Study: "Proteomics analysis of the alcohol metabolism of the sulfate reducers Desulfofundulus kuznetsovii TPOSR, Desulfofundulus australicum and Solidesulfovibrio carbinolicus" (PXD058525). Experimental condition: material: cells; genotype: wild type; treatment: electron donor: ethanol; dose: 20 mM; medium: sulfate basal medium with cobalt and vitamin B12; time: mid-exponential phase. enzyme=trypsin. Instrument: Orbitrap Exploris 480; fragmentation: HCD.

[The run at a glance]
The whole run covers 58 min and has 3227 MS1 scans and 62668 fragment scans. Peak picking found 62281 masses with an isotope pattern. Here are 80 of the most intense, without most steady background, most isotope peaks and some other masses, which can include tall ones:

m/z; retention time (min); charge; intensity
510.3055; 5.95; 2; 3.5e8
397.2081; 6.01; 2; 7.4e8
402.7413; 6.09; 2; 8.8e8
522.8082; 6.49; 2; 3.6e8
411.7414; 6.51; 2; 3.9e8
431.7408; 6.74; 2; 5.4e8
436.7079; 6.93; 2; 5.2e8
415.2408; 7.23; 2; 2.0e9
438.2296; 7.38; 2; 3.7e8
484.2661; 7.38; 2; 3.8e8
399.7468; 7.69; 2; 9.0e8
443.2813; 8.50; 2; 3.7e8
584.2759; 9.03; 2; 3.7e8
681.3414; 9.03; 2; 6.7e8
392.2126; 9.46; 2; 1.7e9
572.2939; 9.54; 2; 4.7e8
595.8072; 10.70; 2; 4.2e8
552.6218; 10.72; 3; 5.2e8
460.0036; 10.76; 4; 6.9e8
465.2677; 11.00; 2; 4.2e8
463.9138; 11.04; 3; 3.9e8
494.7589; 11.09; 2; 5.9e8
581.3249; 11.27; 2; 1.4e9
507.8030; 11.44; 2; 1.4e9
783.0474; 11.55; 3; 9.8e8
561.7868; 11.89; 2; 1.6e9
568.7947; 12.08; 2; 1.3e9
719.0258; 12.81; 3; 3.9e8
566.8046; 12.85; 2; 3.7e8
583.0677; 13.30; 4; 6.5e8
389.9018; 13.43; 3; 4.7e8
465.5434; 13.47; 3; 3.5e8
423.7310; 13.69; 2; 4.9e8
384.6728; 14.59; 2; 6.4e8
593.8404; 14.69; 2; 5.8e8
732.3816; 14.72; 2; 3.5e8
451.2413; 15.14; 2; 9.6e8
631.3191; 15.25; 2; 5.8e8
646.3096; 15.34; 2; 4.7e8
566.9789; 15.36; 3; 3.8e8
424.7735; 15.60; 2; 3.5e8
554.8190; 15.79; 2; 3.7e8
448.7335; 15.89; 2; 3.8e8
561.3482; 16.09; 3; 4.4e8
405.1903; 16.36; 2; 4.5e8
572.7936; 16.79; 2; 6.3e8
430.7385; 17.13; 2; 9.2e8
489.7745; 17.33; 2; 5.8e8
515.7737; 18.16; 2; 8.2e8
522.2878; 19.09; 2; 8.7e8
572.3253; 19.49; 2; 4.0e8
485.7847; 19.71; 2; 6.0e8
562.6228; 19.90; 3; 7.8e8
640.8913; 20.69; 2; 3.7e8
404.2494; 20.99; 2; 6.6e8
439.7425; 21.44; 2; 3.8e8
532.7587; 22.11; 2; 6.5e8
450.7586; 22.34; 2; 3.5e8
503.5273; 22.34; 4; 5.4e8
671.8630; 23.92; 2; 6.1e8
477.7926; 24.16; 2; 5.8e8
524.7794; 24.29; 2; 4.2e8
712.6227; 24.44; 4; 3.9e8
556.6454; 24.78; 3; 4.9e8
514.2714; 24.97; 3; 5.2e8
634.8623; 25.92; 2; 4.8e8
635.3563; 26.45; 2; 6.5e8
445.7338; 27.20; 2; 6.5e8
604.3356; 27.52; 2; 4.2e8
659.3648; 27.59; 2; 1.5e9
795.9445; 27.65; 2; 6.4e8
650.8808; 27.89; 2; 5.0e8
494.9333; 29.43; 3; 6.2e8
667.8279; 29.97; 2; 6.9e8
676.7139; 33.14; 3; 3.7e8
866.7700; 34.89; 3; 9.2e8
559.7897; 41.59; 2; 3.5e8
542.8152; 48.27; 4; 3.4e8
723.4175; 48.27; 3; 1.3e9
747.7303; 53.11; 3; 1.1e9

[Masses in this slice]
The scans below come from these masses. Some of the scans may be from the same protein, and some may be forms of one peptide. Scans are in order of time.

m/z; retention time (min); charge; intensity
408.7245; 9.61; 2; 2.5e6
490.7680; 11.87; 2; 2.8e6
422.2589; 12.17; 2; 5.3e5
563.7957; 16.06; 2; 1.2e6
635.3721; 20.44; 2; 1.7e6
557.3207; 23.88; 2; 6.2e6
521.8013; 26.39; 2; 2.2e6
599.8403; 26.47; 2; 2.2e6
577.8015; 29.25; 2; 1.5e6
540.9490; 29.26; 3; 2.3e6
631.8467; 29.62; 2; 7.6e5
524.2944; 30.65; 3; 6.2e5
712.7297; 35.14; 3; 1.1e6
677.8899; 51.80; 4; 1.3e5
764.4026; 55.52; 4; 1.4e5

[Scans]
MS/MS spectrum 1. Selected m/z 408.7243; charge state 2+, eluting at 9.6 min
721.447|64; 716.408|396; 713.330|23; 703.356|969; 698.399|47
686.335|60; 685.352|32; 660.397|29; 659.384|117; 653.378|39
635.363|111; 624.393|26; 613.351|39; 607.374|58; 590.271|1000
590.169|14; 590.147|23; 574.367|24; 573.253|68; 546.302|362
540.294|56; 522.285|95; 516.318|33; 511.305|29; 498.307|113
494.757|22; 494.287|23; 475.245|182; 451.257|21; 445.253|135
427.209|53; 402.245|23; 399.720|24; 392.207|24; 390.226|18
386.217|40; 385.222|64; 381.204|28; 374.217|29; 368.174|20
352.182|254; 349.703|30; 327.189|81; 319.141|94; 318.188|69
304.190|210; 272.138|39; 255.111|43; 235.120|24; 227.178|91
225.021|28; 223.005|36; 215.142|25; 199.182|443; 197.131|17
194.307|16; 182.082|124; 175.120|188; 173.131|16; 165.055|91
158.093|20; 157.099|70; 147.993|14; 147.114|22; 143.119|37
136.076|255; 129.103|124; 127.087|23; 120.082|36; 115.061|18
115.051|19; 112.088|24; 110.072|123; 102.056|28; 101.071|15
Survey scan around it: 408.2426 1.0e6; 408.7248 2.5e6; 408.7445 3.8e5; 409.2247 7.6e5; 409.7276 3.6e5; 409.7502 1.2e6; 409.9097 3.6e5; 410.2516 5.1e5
Fragment ions: none made
Candidate: no peptide assigned

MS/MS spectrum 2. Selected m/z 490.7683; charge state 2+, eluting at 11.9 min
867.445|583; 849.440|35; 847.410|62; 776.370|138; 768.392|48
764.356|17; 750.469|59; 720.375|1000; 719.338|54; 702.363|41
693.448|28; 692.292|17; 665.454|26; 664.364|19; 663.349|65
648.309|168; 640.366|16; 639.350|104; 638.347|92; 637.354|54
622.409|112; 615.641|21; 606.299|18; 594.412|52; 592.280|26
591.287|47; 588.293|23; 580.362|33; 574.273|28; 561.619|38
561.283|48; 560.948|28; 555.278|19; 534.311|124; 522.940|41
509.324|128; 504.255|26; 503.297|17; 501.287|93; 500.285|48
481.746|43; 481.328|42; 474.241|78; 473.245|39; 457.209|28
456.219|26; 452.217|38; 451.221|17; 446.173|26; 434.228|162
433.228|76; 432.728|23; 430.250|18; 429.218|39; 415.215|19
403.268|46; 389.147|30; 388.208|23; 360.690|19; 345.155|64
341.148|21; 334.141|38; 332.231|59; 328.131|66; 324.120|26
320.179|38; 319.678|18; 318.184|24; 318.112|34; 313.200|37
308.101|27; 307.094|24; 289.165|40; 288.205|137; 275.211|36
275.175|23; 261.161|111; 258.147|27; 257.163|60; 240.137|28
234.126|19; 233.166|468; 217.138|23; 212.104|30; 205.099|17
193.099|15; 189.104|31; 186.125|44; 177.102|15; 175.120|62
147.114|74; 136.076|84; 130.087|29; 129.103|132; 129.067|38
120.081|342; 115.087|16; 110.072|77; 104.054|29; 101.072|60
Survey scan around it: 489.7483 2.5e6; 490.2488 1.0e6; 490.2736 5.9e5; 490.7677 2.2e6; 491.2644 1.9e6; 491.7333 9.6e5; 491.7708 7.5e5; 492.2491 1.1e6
Fragment ions: y1 +K 147.114; y2 +K 275.211; y3 +G 332.231; y4 +A 403.268; y5 +M 534.311; y6 +E 663.349; y7 +G 720.375; y7(2+) 360.690; y8 +F 867.445; y8(2+) 434.228; b2 +IF 261.161; b3 +G 318.184; y1-H2O 129.103; y1-NH3 130.087; y7-H2O 702.363; y8-H2O 849.440; b4-H2O 429.218; a2 233.166; internal-AG-CO 101.072; internal-AG 129.067; internal-FG-CO 177.102; internal-GK 186.125; internal-FG 205.099; internal-AGK 257.163; internal-GEM 318.112; internal-FGE 334.141; immonium M 104.054; immonium F 120.081
Candidate: IFGEMAGKK
Confidence in the match: 99%

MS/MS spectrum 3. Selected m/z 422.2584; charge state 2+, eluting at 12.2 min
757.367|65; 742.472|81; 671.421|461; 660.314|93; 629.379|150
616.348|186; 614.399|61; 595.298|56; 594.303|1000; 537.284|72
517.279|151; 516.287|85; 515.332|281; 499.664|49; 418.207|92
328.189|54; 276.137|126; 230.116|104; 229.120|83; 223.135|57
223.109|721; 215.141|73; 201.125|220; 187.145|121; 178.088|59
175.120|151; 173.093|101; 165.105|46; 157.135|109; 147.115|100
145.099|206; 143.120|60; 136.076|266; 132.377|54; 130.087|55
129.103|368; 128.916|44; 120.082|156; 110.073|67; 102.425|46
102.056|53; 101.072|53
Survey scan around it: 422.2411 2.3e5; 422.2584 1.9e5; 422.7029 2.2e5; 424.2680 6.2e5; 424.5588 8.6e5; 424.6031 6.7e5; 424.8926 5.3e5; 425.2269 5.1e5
Fragment ions: y1 +R 175.120; y4 +IIN 515.332; y5 +V 614.399; y6 +G 671.421; y7 +A 742.472; b2 +TA 173.093; b3 +G 230.116; a2 145.099
Candidate: TAGVIINR
Confidence in the match: 95%

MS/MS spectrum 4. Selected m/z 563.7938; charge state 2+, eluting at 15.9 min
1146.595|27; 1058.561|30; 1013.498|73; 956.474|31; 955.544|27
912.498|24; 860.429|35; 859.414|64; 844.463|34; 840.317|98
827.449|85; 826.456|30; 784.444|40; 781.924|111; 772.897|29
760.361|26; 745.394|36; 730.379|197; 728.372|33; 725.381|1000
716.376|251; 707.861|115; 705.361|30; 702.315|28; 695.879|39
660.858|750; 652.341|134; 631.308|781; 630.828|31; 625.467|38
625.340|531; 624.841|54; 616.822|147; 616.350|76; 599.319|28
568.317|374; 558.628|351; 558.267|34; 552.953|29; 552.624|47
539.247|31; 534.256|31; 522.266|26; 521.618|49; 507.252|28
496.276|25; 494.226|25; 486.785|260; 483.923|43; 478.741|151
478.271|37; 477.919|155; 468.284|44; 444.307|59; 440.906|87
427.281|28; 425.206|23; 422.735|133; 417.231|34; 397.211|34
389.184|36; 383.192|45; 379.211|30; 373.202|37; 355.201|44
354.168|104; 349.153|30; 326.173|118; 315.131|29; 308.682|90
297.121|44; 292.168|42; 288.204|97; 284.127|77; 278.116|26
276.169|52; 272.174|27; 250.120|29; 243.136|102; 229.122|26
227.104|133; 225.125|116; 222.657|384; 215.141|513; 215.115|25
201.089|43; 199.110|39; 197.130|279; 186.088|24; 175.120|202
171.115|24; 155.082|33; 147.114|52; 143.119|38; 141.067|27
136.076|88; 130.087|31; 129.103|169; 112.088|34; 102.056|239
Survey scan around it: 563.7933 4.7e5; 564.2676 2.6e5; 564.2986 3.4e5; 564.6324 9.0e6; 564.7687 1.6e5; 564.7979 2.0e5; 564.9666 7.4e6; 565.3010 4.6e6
Fragment ions: y1 +R 175.120; y2 +T 276.169; y4 +EE 534.256; y5 +P 631.308; y6 +V 730.379; y7 +E 859.414; y8 +P 956.474; y8(2+) 478.741; y9 +G 1013.498; y9(2+) 507.252; b2 +LG 171.115; b4 +PE 397.211; b5 +V 496.276; b5-H2O 478.271; a2 143.119; a5 468.284; immonium E 102.056; immonium R-NH3 112.088
Candidate: LGPEVPEETR
Confidence in the match: 99%

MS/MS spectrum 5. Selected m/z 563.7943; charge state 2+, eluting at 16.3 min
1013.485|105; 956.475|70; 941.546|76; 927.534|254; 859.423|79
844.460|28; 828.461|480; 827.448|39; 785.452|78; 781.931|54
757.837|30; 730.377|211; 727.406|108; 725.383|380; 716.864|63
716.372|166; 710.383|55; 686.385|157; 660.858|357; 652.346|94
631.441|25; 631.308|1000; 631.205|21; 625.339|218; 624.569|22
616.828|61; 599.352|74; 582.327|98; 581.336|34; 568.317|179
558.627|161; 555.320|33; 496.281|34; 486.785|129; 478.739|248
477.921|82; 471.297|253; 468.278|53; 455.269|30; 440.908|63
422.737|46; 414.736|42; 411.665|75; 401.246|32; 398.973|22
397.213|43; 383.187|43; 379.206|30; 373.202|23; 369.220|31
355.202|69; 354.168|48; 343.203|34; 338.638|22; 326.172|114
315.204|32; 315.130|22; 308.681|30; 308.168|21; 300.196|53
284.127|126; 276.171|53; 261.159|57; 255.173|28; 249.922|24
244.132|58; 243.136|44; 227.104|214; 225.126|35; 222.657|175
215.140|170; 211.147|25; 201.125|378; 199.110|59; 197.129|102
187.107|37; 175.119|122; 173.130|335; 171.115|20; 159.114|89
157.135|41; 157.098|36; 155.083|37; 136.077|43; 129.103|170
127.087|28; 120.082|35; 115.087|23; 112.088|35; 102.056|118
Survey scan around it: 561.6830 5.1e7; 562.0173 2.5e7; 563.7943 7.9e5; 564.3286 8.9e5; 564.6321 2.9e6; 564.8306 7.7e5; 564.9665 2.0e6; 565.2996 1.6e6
Same precursor as scan 4 and at about the same time. Recurring here: scan 4's y1, y2, y5, y6, y7, y8, y8(2+) and y9.
Fragment ions: y1 +R 175.119; y2 +T 276.171; y5 +PEE 631.308; y6 +V 730.377; y7 +E 859.423; y8 +P 956.475; y8(2+) 478.739; y9 +G 1013.485; b2 +LG 171.115; b4 +PE 397.213; b5 +V 496.281; b4-H2O 379.206; internal-GPE 284.127; internal-PEV 326.172; immonium E 102.056; immonium R-NH3 112.088
Candidate: LGPEVPEETR
Confidence in the match: 99%

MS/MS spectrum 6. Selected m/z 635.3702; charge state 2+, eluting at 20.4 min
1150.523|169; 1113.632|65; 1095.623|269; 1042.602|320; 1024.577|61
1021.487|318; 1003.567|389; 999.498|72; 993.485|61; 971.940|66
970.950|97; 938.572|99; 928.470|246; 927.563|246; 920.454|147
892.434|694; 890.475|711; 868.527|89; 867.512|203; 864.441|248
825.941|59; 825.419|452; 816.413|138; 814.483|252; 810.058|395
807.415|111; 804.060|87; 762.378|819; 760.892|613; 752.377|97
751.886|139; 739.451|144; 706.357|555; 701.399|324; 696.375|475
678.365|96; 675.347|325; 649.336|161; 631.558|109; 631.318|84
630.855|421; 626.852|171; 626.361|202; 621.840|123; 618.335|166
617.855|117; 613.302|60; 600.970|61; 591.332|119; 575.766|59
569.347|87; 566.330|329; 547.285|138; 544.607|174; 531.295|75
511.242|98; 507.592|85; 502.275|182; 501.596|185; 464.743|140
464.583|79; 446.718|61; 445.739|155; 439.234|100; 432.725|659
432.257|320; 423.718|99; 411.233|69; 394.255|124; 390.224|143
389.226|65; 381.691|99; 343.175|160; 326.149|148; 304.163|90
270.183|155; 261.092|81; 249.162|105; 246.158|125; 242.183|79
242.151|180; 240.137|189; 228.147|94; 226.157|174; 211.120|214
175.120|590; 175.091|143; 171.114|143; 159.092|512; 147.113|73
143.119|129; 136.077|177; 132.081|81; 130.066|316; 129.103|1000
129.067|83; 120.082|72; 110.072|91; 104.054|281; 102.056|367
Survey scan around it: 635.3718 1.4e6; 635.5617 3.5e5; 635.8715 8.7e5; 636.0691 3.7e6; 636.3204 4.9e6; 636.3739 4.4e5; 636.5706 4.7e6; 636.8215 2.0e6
Fragment ions: y1 +R 175.120; y2 +E 304.163; y4 +QV 531.295; y6 +GL 701.399; y7 +I 814.483; y8 +I 927.563; y9 +D 1042.602; b2 +AR 228.147; b3 +D 343.175; b5 +II 569.347; b6 +G 626.361; b7 +L 739.451; b8 +Q 867.512; b10 +VE 1095.623; y9-H2O 1024.577; y10-NH3(2+) 591.332; b2-NH3 211.120; b3-NH3 326.149; b4-NH3 439.234; p-NH3(2+) 626.852; immonium E 102.056
Candidate: ARDIIGLQVER
Confidence in the match: 99%

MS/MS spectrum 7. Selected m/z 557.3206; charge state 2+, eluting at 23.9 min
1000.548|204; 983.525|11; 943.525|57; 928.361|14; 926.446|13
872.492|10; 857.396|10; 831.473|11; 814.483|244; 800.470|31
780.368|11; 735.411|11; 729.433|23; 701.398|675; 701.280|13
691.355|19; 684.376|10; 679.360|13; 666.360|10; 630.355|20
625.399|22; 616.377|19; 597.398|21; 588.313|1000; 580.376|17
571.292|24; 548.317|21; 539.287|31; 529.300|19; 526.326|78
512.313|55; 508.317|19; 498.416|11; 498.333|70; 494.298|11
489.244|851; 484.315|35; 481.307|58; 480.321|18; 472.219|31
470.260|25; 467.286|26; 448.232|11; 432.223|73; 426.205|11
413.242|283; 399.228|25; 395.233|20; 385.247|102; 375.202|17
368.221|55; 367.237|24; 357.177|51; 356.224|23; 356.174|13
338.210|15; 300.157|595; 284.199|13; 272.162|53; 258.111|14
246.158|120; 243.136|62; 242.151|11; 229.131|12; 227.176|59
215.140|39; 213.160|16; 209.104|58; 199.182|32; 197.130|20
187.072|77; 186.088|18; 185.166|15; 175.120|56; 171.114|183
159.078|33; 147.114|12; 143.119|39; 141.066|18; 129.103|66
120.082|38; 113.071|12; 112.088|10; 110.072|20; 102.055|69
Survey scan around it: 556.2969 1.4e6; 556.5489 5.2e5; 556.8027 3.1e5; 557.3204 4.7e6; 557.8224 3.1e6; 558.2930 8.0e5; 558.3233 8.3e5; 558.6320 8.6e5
Fragment ions: y1 +R 175.120; y2 +A 246.158; y3 +E 375.202; y4 +G 432.223; y5 +G 489.244; y6 +V 588.313; y7 +L 701.398; y8 +L 814.483; y9 +E 943.525; y10 +G 1000.548; b2 +LG 171.114; b3 +E 300.157; b4 +L 413.242; b5 +L 526.326; b6 +V 625.399; y2-NH3 229.131; y5-NH3 472.219; y6-NH3 571.292; y7-NH3 684.376; y8-NH3(2+) 399.228; y10-NH3 983.525; b4-H2O 395.233; b5-H2O 508.317; a2 143.119; a3 272.162; a4 385.247; a5 498.333; a6 597.398; p-H2O(2+) 548.317; internal-GE-CO 159.078; internal-LV-CO 185.166; internal-GE 187.072; internal-LL-CO 199.182; internal-LV 213.160; internal-EL-CO 215.140; internal-LL 227.176; internal-EL 243.136; internal-GEA 258.111; immonium E 102.055; immonium R-NH3 112.088
Candidate: LGELLVGGEAR
Confidence in the match: 99%

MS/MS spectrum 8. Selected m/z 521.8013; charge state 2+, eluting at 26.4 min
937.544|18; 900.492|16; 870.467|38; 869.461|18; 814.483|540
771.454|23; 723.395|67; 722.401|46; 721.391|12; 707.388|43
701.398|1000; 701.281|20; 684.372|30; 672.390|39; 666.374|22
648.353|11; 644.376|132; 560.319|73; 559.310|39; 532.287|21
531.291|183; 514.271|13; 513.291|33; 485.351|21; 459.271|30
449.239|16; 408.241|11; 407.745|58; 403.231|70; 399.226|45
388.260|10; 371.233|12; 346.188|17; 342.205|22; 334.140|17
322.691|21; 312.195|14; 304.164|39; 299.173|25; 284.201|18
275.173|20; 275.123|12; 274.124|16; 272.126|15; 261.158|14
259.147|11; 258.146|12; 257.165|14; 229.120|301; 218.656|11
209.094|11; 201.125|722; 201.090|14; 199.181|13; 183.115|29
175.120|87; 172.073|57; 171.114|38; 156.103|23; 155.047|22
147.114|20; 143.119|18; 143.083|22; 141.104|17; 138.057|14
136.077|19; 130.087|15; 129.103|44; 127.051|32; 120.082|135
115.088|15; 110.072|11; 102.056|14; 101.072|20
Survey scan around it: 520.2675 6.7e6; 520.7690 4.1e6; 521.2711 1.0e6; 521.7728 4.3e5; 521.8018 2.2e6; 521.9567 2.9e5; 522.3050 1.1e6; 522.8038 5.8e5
Relative to scan 6, the neutral mass is about 227.14 Da lighter. Shared peaks include scan 6's y1, y2, y4, y6 and y7. Moved by the same mass: that scan's b5 to 342.205 (b3 here), b6 to 399.226 (b4 here).
Fragment ions: y1 +R 175.120; y2 +E 304.164; y3 +V 403.231; y4 +Q 531.291; y5 +L 644.376; y5(2+) 322.691; y6 +G 701.398; y7 +I 814.483; y7(2+) 407.745; b2 +DI 229.120; b3 +I 342.205; b4 +G 399.226; y6-NH3 684.372; a2 201.125; a4 371.233; p-NH3(2+) 513.291; internal-IG-CO 143.119; internal-IG 171.114; internal-IIG 284.201; internal-GLQ 299.173; immonium Q 101.072; immonium E 102.056
Candidate: DIIGLQVER
Confidence in the match: 99%

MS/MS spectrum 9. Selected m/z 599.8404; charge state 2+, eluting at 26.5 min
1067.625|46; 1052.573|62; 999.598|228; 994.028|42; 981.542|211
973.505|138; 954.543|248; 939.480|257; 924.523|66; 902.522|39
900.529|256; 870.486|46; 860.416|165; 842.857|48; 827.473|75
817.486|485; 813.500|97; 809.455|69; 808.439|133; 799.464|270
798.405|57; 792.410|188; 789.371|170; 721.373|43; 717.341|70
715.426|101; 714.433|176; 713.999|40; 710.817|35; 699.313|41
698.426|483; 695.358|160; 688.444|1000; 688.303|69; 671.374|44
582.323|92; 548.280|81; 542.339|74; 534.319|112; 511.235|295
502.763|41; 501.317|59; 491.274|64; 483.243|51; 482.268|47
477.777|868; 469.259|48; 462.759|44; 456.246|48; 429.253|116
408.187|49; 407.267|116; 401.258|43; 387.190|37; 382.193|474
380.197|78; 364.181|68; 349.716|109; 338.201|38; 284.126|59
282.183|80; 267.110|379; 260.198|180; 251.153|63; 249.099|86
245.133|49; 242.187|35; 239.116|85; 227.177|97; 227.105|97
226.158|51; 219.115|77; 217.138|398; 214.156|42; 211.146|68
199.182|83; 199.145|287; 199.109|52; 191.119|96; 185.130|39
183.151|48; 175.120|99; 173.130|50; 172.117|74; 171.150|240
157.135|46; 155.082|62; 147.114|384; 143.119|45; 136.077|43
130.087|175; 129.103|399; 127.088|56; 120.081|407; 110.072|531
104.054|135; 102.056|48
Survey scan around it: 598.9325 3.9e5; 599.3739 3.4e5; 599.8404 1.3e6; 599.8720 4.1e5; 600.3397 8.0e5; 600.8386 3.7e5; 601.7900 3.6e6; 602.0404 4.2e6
Fragment ions: y1 +K 147.114; y2 +L 260.198; y3 +F 407.267; y6 +PIA 688.444; y7 +E 817.486; y8 +H 954.543; y8(2+) 477.777; y9 +L 1067.625; y9(2+) 534.319; b2 +ML 245.133; b3 +H 382.193; b4 +E 511.235; b6 +PI 721.373; b7 +A 792.410; b8 +F 939.480; b9 +L 1052.573; y1-H2O 129.103; y1-NH3 130.087; y2-H2O 242.187; y8-NH3(2+) 469.259; b3-H2O 364.181; a2 217.138; a4 483.243; internal-IA-CO 157.135; internal-PI-CO 183.151; internal-IA 185.130; internal-AF-CO 191.119; internal-EP-CO 199.109; internal-PI 211.146; internal-AF 219.115; internal-EP 227.105; internal-HE-CO 239.116; internal-HE-H2O 249.099; internal-LH 251.153; internal-HE 267.110; internal-PIA 282.183; internal-LHE 380.197; internal-PIAF 429.253; internal-PIAFL 542.339; immonium E 102.056; immonium M 104.054; immonium H 110.072; immonium F 120.081
Candidate: MLHEPIAFLK
Confidence in the match: 99%

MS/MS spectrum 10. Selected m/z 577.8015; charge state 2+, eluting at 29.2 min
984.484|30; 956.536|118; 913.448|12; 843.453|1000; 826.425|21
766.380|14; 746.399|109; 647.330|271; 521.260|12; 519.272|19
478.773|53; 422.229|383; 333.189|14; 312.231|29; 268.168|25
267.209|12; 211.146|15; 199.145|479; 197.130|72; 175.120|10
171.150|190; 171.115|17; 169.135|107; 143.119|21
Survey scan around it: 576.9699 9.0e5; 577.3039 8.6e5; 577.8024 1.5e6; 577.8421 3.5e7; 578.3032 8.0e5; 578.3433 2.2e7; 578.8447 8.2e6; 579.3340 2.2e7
Fragment ions: y1 +R 175.120; y6 766.380; y7 +F 913.448; y8 +A 984.484; b2 +AV 171.115; a2 143.119
Candidate: AVAFEEFVSR
Confidence in the match: 90%
Probable co-eluting peptide: VVIPVAGWGTR (2+, m/z 577.84): b2 199.145; b3 312.231; y3 333.189; y4 519.272; y6 647.330; y7 746.399; y8 843.453; y9 956.536

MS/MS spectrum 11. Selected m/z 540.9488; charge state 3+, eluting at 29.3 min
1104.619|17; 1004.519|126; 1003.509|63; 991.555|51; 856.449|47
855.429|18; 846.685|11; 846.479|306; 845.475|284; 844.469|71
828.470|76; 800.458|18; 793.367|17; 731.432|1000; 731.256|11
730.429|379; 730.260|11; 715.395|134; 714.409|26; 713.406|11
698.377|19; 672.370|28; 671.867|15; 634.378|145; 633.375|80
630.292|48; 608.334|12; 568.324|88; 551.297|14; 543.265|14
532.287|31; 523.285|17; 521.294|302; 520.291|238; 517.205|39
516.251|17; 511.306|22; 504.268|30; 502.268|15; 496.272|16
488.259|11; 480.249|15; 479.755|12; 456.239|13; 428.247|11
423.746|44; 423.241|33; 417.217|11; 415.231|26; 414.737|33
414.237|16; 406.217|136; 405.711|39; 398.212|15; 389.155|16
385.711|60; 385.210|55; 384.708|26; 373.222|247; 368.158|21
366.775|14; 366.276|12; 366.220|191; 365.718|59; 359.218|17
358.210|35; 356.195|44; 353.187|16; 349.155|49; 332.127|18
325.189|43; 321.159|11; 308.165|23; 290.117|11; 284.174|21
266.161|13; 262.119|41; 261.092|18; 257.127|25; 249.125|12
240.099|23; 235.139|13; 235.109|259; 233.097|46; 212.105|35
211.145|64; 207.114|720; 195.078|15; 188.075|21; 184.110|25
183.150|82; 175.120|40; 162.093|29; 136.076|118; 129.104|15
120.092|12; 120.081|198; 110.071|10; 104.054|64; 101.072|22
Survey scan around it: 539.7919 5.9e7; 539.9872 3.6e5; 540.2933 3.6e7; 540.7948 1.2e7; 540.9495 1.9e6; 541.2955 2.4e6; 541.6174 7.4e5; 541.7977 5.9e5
Fragment ions: y2 +HK 284.174; y3 +N 398.212; y4 +L 511.306; y5 +G 568.324; y6 +F 715.395; y7 +L 828.470; y7(2+) 414.737; y8 +Y 991.555; y8(2+) 496.272; y9 +I 1104.619; b2 +ME 261.092; b3 +Q 389.155; b4 +Q 517.205; b5 +I 630.292; b6 +Y 793.367; y1-H2O 129.104; y2-H2O 266.161; y5-NH3 551.297; y6-NH3 698.377; y10-NH3(2+) 608.334; y11-NH3(2+) 672.370; a2 233.097; immonium Q 101.072; immonium M 104.054; immonium H 110.071; immonium F 120.081; immonium Y 136.076
Candidate: MEQQIYLFGLNHK
Confidence in the match: 99%
Probable co-eluting peptide: SFNPLFPTR (2+, m/z 539.79): y1 175.120; b2 235.109; b3 349.155; y3 373.222; y4 520.291; y5 633.375; y6 730.429; y7 844.469

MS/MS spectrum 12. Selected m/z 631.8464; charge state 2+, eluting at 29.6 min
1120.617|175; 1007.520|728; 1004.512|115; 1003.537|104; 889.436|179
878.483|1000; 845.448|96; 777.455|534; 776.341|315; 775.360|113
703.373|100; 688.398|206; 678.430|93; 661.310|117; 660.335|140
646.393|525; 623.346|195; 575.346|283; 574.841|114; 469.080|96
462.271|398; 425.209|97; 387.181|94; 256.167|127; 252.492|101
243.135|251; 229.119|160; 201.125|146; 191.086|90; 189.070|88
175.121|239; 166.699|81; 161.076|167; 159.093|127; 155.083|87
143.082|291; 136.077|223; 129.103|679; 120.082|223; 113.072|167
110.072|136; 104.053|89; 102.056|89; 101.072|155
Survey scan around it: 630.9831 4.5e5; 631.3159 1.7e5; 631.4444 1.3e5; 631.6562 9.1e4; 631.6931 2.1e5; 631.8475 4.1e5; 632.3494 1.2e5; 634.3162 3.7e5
Fragment ions: y1 +R 175.121; y4 +SIS 462.271; y6 +AL 646.393; y8 +TM 878.483; y9 +E 1007.520; y10 +L 1120.617; b2 +AA 143.082; b3 +L 256.167; internal-LS 201.125; internal-LE 243.135; immonium E 102.056; immonium M 104.053
Candidate: AALETMALSISR
Confidence in the match: 99%

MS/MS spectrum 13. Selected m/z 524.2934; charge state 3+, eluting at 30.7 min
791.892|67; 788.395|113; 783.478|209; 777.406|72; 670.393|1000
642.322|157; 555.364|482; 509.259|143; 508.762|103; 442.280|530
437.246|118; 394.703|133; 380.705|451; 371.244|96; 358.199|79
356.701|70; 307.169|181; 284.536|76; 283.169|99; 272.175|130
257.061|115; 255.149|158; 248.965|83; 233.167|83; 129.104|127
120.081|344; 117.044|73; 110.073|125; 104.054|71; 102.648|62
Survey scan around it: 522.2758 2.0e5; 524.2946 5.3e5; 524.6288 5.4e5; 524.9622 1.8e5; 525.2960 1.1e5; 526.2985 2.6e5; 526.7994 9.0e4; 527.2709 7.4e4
Fragment ions: y2 +PR 272.175; y3 +V 371.244; y4 +A 442.280; y5 +I 555.364; y6 +D 670.393; y7 +I 783.478; b6 788.395; b6(2+) 394.703; b8(2+) +ID 508.762; y2-NH3 255.149; immonium M 104.054; immonium H 110.073; immonium F 120.081
Candidate: HKPMFFIDIAVPR
Confidence in the match: 99%

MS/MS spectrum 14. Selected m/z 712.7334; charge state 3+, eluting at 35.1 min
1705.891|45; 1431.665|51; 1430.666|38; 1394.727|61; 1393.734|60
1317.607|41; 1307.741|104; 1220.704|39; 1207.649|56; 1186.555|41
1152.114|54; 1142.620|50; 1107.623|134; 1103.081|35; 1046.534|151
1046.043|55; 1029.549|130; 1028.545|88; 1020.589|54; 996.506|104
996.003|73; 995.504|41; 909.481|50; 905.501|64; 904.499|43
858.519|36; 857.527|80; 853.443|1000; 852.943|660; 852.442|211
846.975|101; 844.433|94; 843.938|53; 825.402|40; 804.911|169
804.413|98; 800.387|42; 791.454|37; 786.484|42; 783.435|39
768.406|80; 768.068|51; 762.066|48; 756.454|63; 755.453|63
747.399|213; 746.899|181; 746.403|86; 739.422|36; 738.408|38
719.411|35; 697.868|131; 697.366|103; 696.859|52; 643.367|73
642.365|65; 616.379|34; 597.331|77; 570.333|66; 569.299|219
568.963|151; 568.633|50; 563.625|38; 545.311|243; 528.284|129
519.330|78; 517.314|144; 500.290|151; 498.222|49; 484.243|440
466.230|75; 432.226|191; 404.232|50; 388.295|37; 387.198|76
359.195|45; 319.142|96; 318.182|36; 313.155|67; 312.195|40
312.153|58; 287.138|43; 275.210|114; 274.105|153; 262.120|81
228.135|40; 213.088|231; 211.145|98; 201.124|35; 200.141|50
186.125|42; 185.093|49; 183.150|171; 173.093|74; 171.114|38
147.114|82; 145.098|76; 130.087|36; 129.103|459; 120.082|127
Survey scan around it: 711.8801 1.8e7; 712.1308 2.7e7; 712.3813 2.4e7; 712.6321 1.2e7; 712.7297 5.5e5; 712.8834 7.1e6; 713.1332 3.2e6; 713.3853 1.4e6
Fragment ions: y5 616.379; y7 +AV 786.484; y8 +A 857.527; y9 +Y 1020.589; y10 +S 1107.623; y11 +I 1220.704; y12 +S 1307.741; y14(2+) +AV 739.422; y17(2+) +GAS 846.975; b2 +TA 173.093; b12 1029.549; y10-H2O(2+) 545.311; b4-H2O 313.155; a2 145.098
Candidate: TATGIGASAVSISYAAVELAKR
Confidence in the match: 90%
Probable co-eluting peptide: LGFNIPLTGDIPDVGESSKNAAEMLKK (4+, m/z 711.88): y1 147.114; b2 171.114; y2 275.210; b3 318.182; y3 388.295; b4 432.226; b6 642.365; y6 719.411; b7 755.453; y8 904.499; b10 1028.545

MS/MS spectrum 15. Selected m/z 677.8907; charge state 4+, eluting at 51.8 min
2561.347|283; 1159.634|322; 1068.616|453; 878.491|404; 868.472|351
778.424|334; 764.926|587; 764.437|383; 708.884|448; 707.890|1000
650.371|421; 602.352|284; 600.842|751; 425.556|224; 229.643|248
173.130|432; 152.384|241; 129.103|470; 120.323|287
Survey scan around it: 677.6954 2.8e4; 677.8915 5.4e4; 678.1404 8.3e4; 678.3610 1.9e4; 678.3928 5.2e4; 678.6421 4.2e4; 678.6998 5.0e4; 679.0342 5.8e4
Fragment ions: y11(2+) 600.842; y12(2+) +V 650.371; y13(2+) +D 707.890; y14(2+) +L 764.437; y16(2+) +DL 878.491; b10 1068.616; y1-H2O 129.103; a2 173.130
Candidate: SLDVKPTIVDLLDVGASLARQELQK
Confidence in the match: 60%

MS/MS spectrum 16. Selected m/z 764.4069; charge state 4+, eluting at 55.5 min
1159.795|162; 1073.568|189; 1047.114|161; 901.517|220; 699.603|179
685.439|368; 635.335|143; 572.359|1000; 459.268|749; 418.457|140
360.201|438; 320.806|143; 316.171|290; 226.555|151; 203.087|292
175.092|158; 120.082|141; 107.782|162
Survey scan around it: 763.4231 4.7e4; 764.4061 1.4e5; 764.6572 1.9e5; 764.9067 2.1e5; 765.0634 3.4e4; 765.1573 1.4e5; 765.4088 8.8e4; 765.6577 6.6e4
Fragment ions: y3 +ANR 360.201; y4 +V 459.268; y5 +L 572.359; y6 +I 685.439; y8 +SE 901.517; b2 +AM 203.087; b3 +L 316.171; a2 175.092
Candidate: AMLVGAGEMAELAAMHLLTSGVSEILVANR
Confidence in the match: 60%

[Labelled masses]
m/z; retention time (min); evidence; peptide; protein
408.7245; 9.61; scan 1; unlabelled; -
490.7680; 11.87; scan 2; IFGEMAGKK; hemA
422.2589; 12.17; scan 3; TAGVIINR; hemA
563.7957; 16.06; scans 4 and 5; LGPEVPEETR; hemA
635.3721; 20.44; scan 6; ARDIIGLQVER; hemA
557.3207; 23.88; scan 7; LGELLVGGEAR; hemA
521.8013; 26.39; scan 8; DIIGLQVER; hemA
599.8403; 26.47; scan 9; MLHEPIAFLK; hemA
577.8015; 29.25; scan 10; AVAFEEFVSR; hemA
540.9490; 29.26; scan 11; MEQQIYLFGLNHK; hemA
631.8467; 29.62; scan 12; AALETMALSISR; hemA
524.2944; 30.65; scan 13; HKPMFFIDIAVPR; hemA
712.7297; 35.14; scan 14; TATGIGASAVSISYAAVELAKR; hemA
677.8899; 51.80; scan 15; SLDVKPTIVDLLDVGASLARQELQK (uncertain); hemA, if the peptide is right
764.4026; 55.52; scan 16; AMLVGAGEMAELAAMHLLTSGVSEILVANR (uncertain); hemA, if the peptide is right

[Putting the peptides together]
- Scans 2, 3, 4, 5, 6, 7, 8, 9, 10, 11, 12, 13 and 14: 12 peptides of Glutamyl-tRNA reductase (hemA, A0A4P6HLU0, Solidesulfovibrio carbinolicus). These scans cover residues 1-13, 31-41, 134-141, 155-185, 231-240, 272-284, 322-332, 368-389 and 391-400 of its 453 residues. Scans 15 and 16 may belong here too.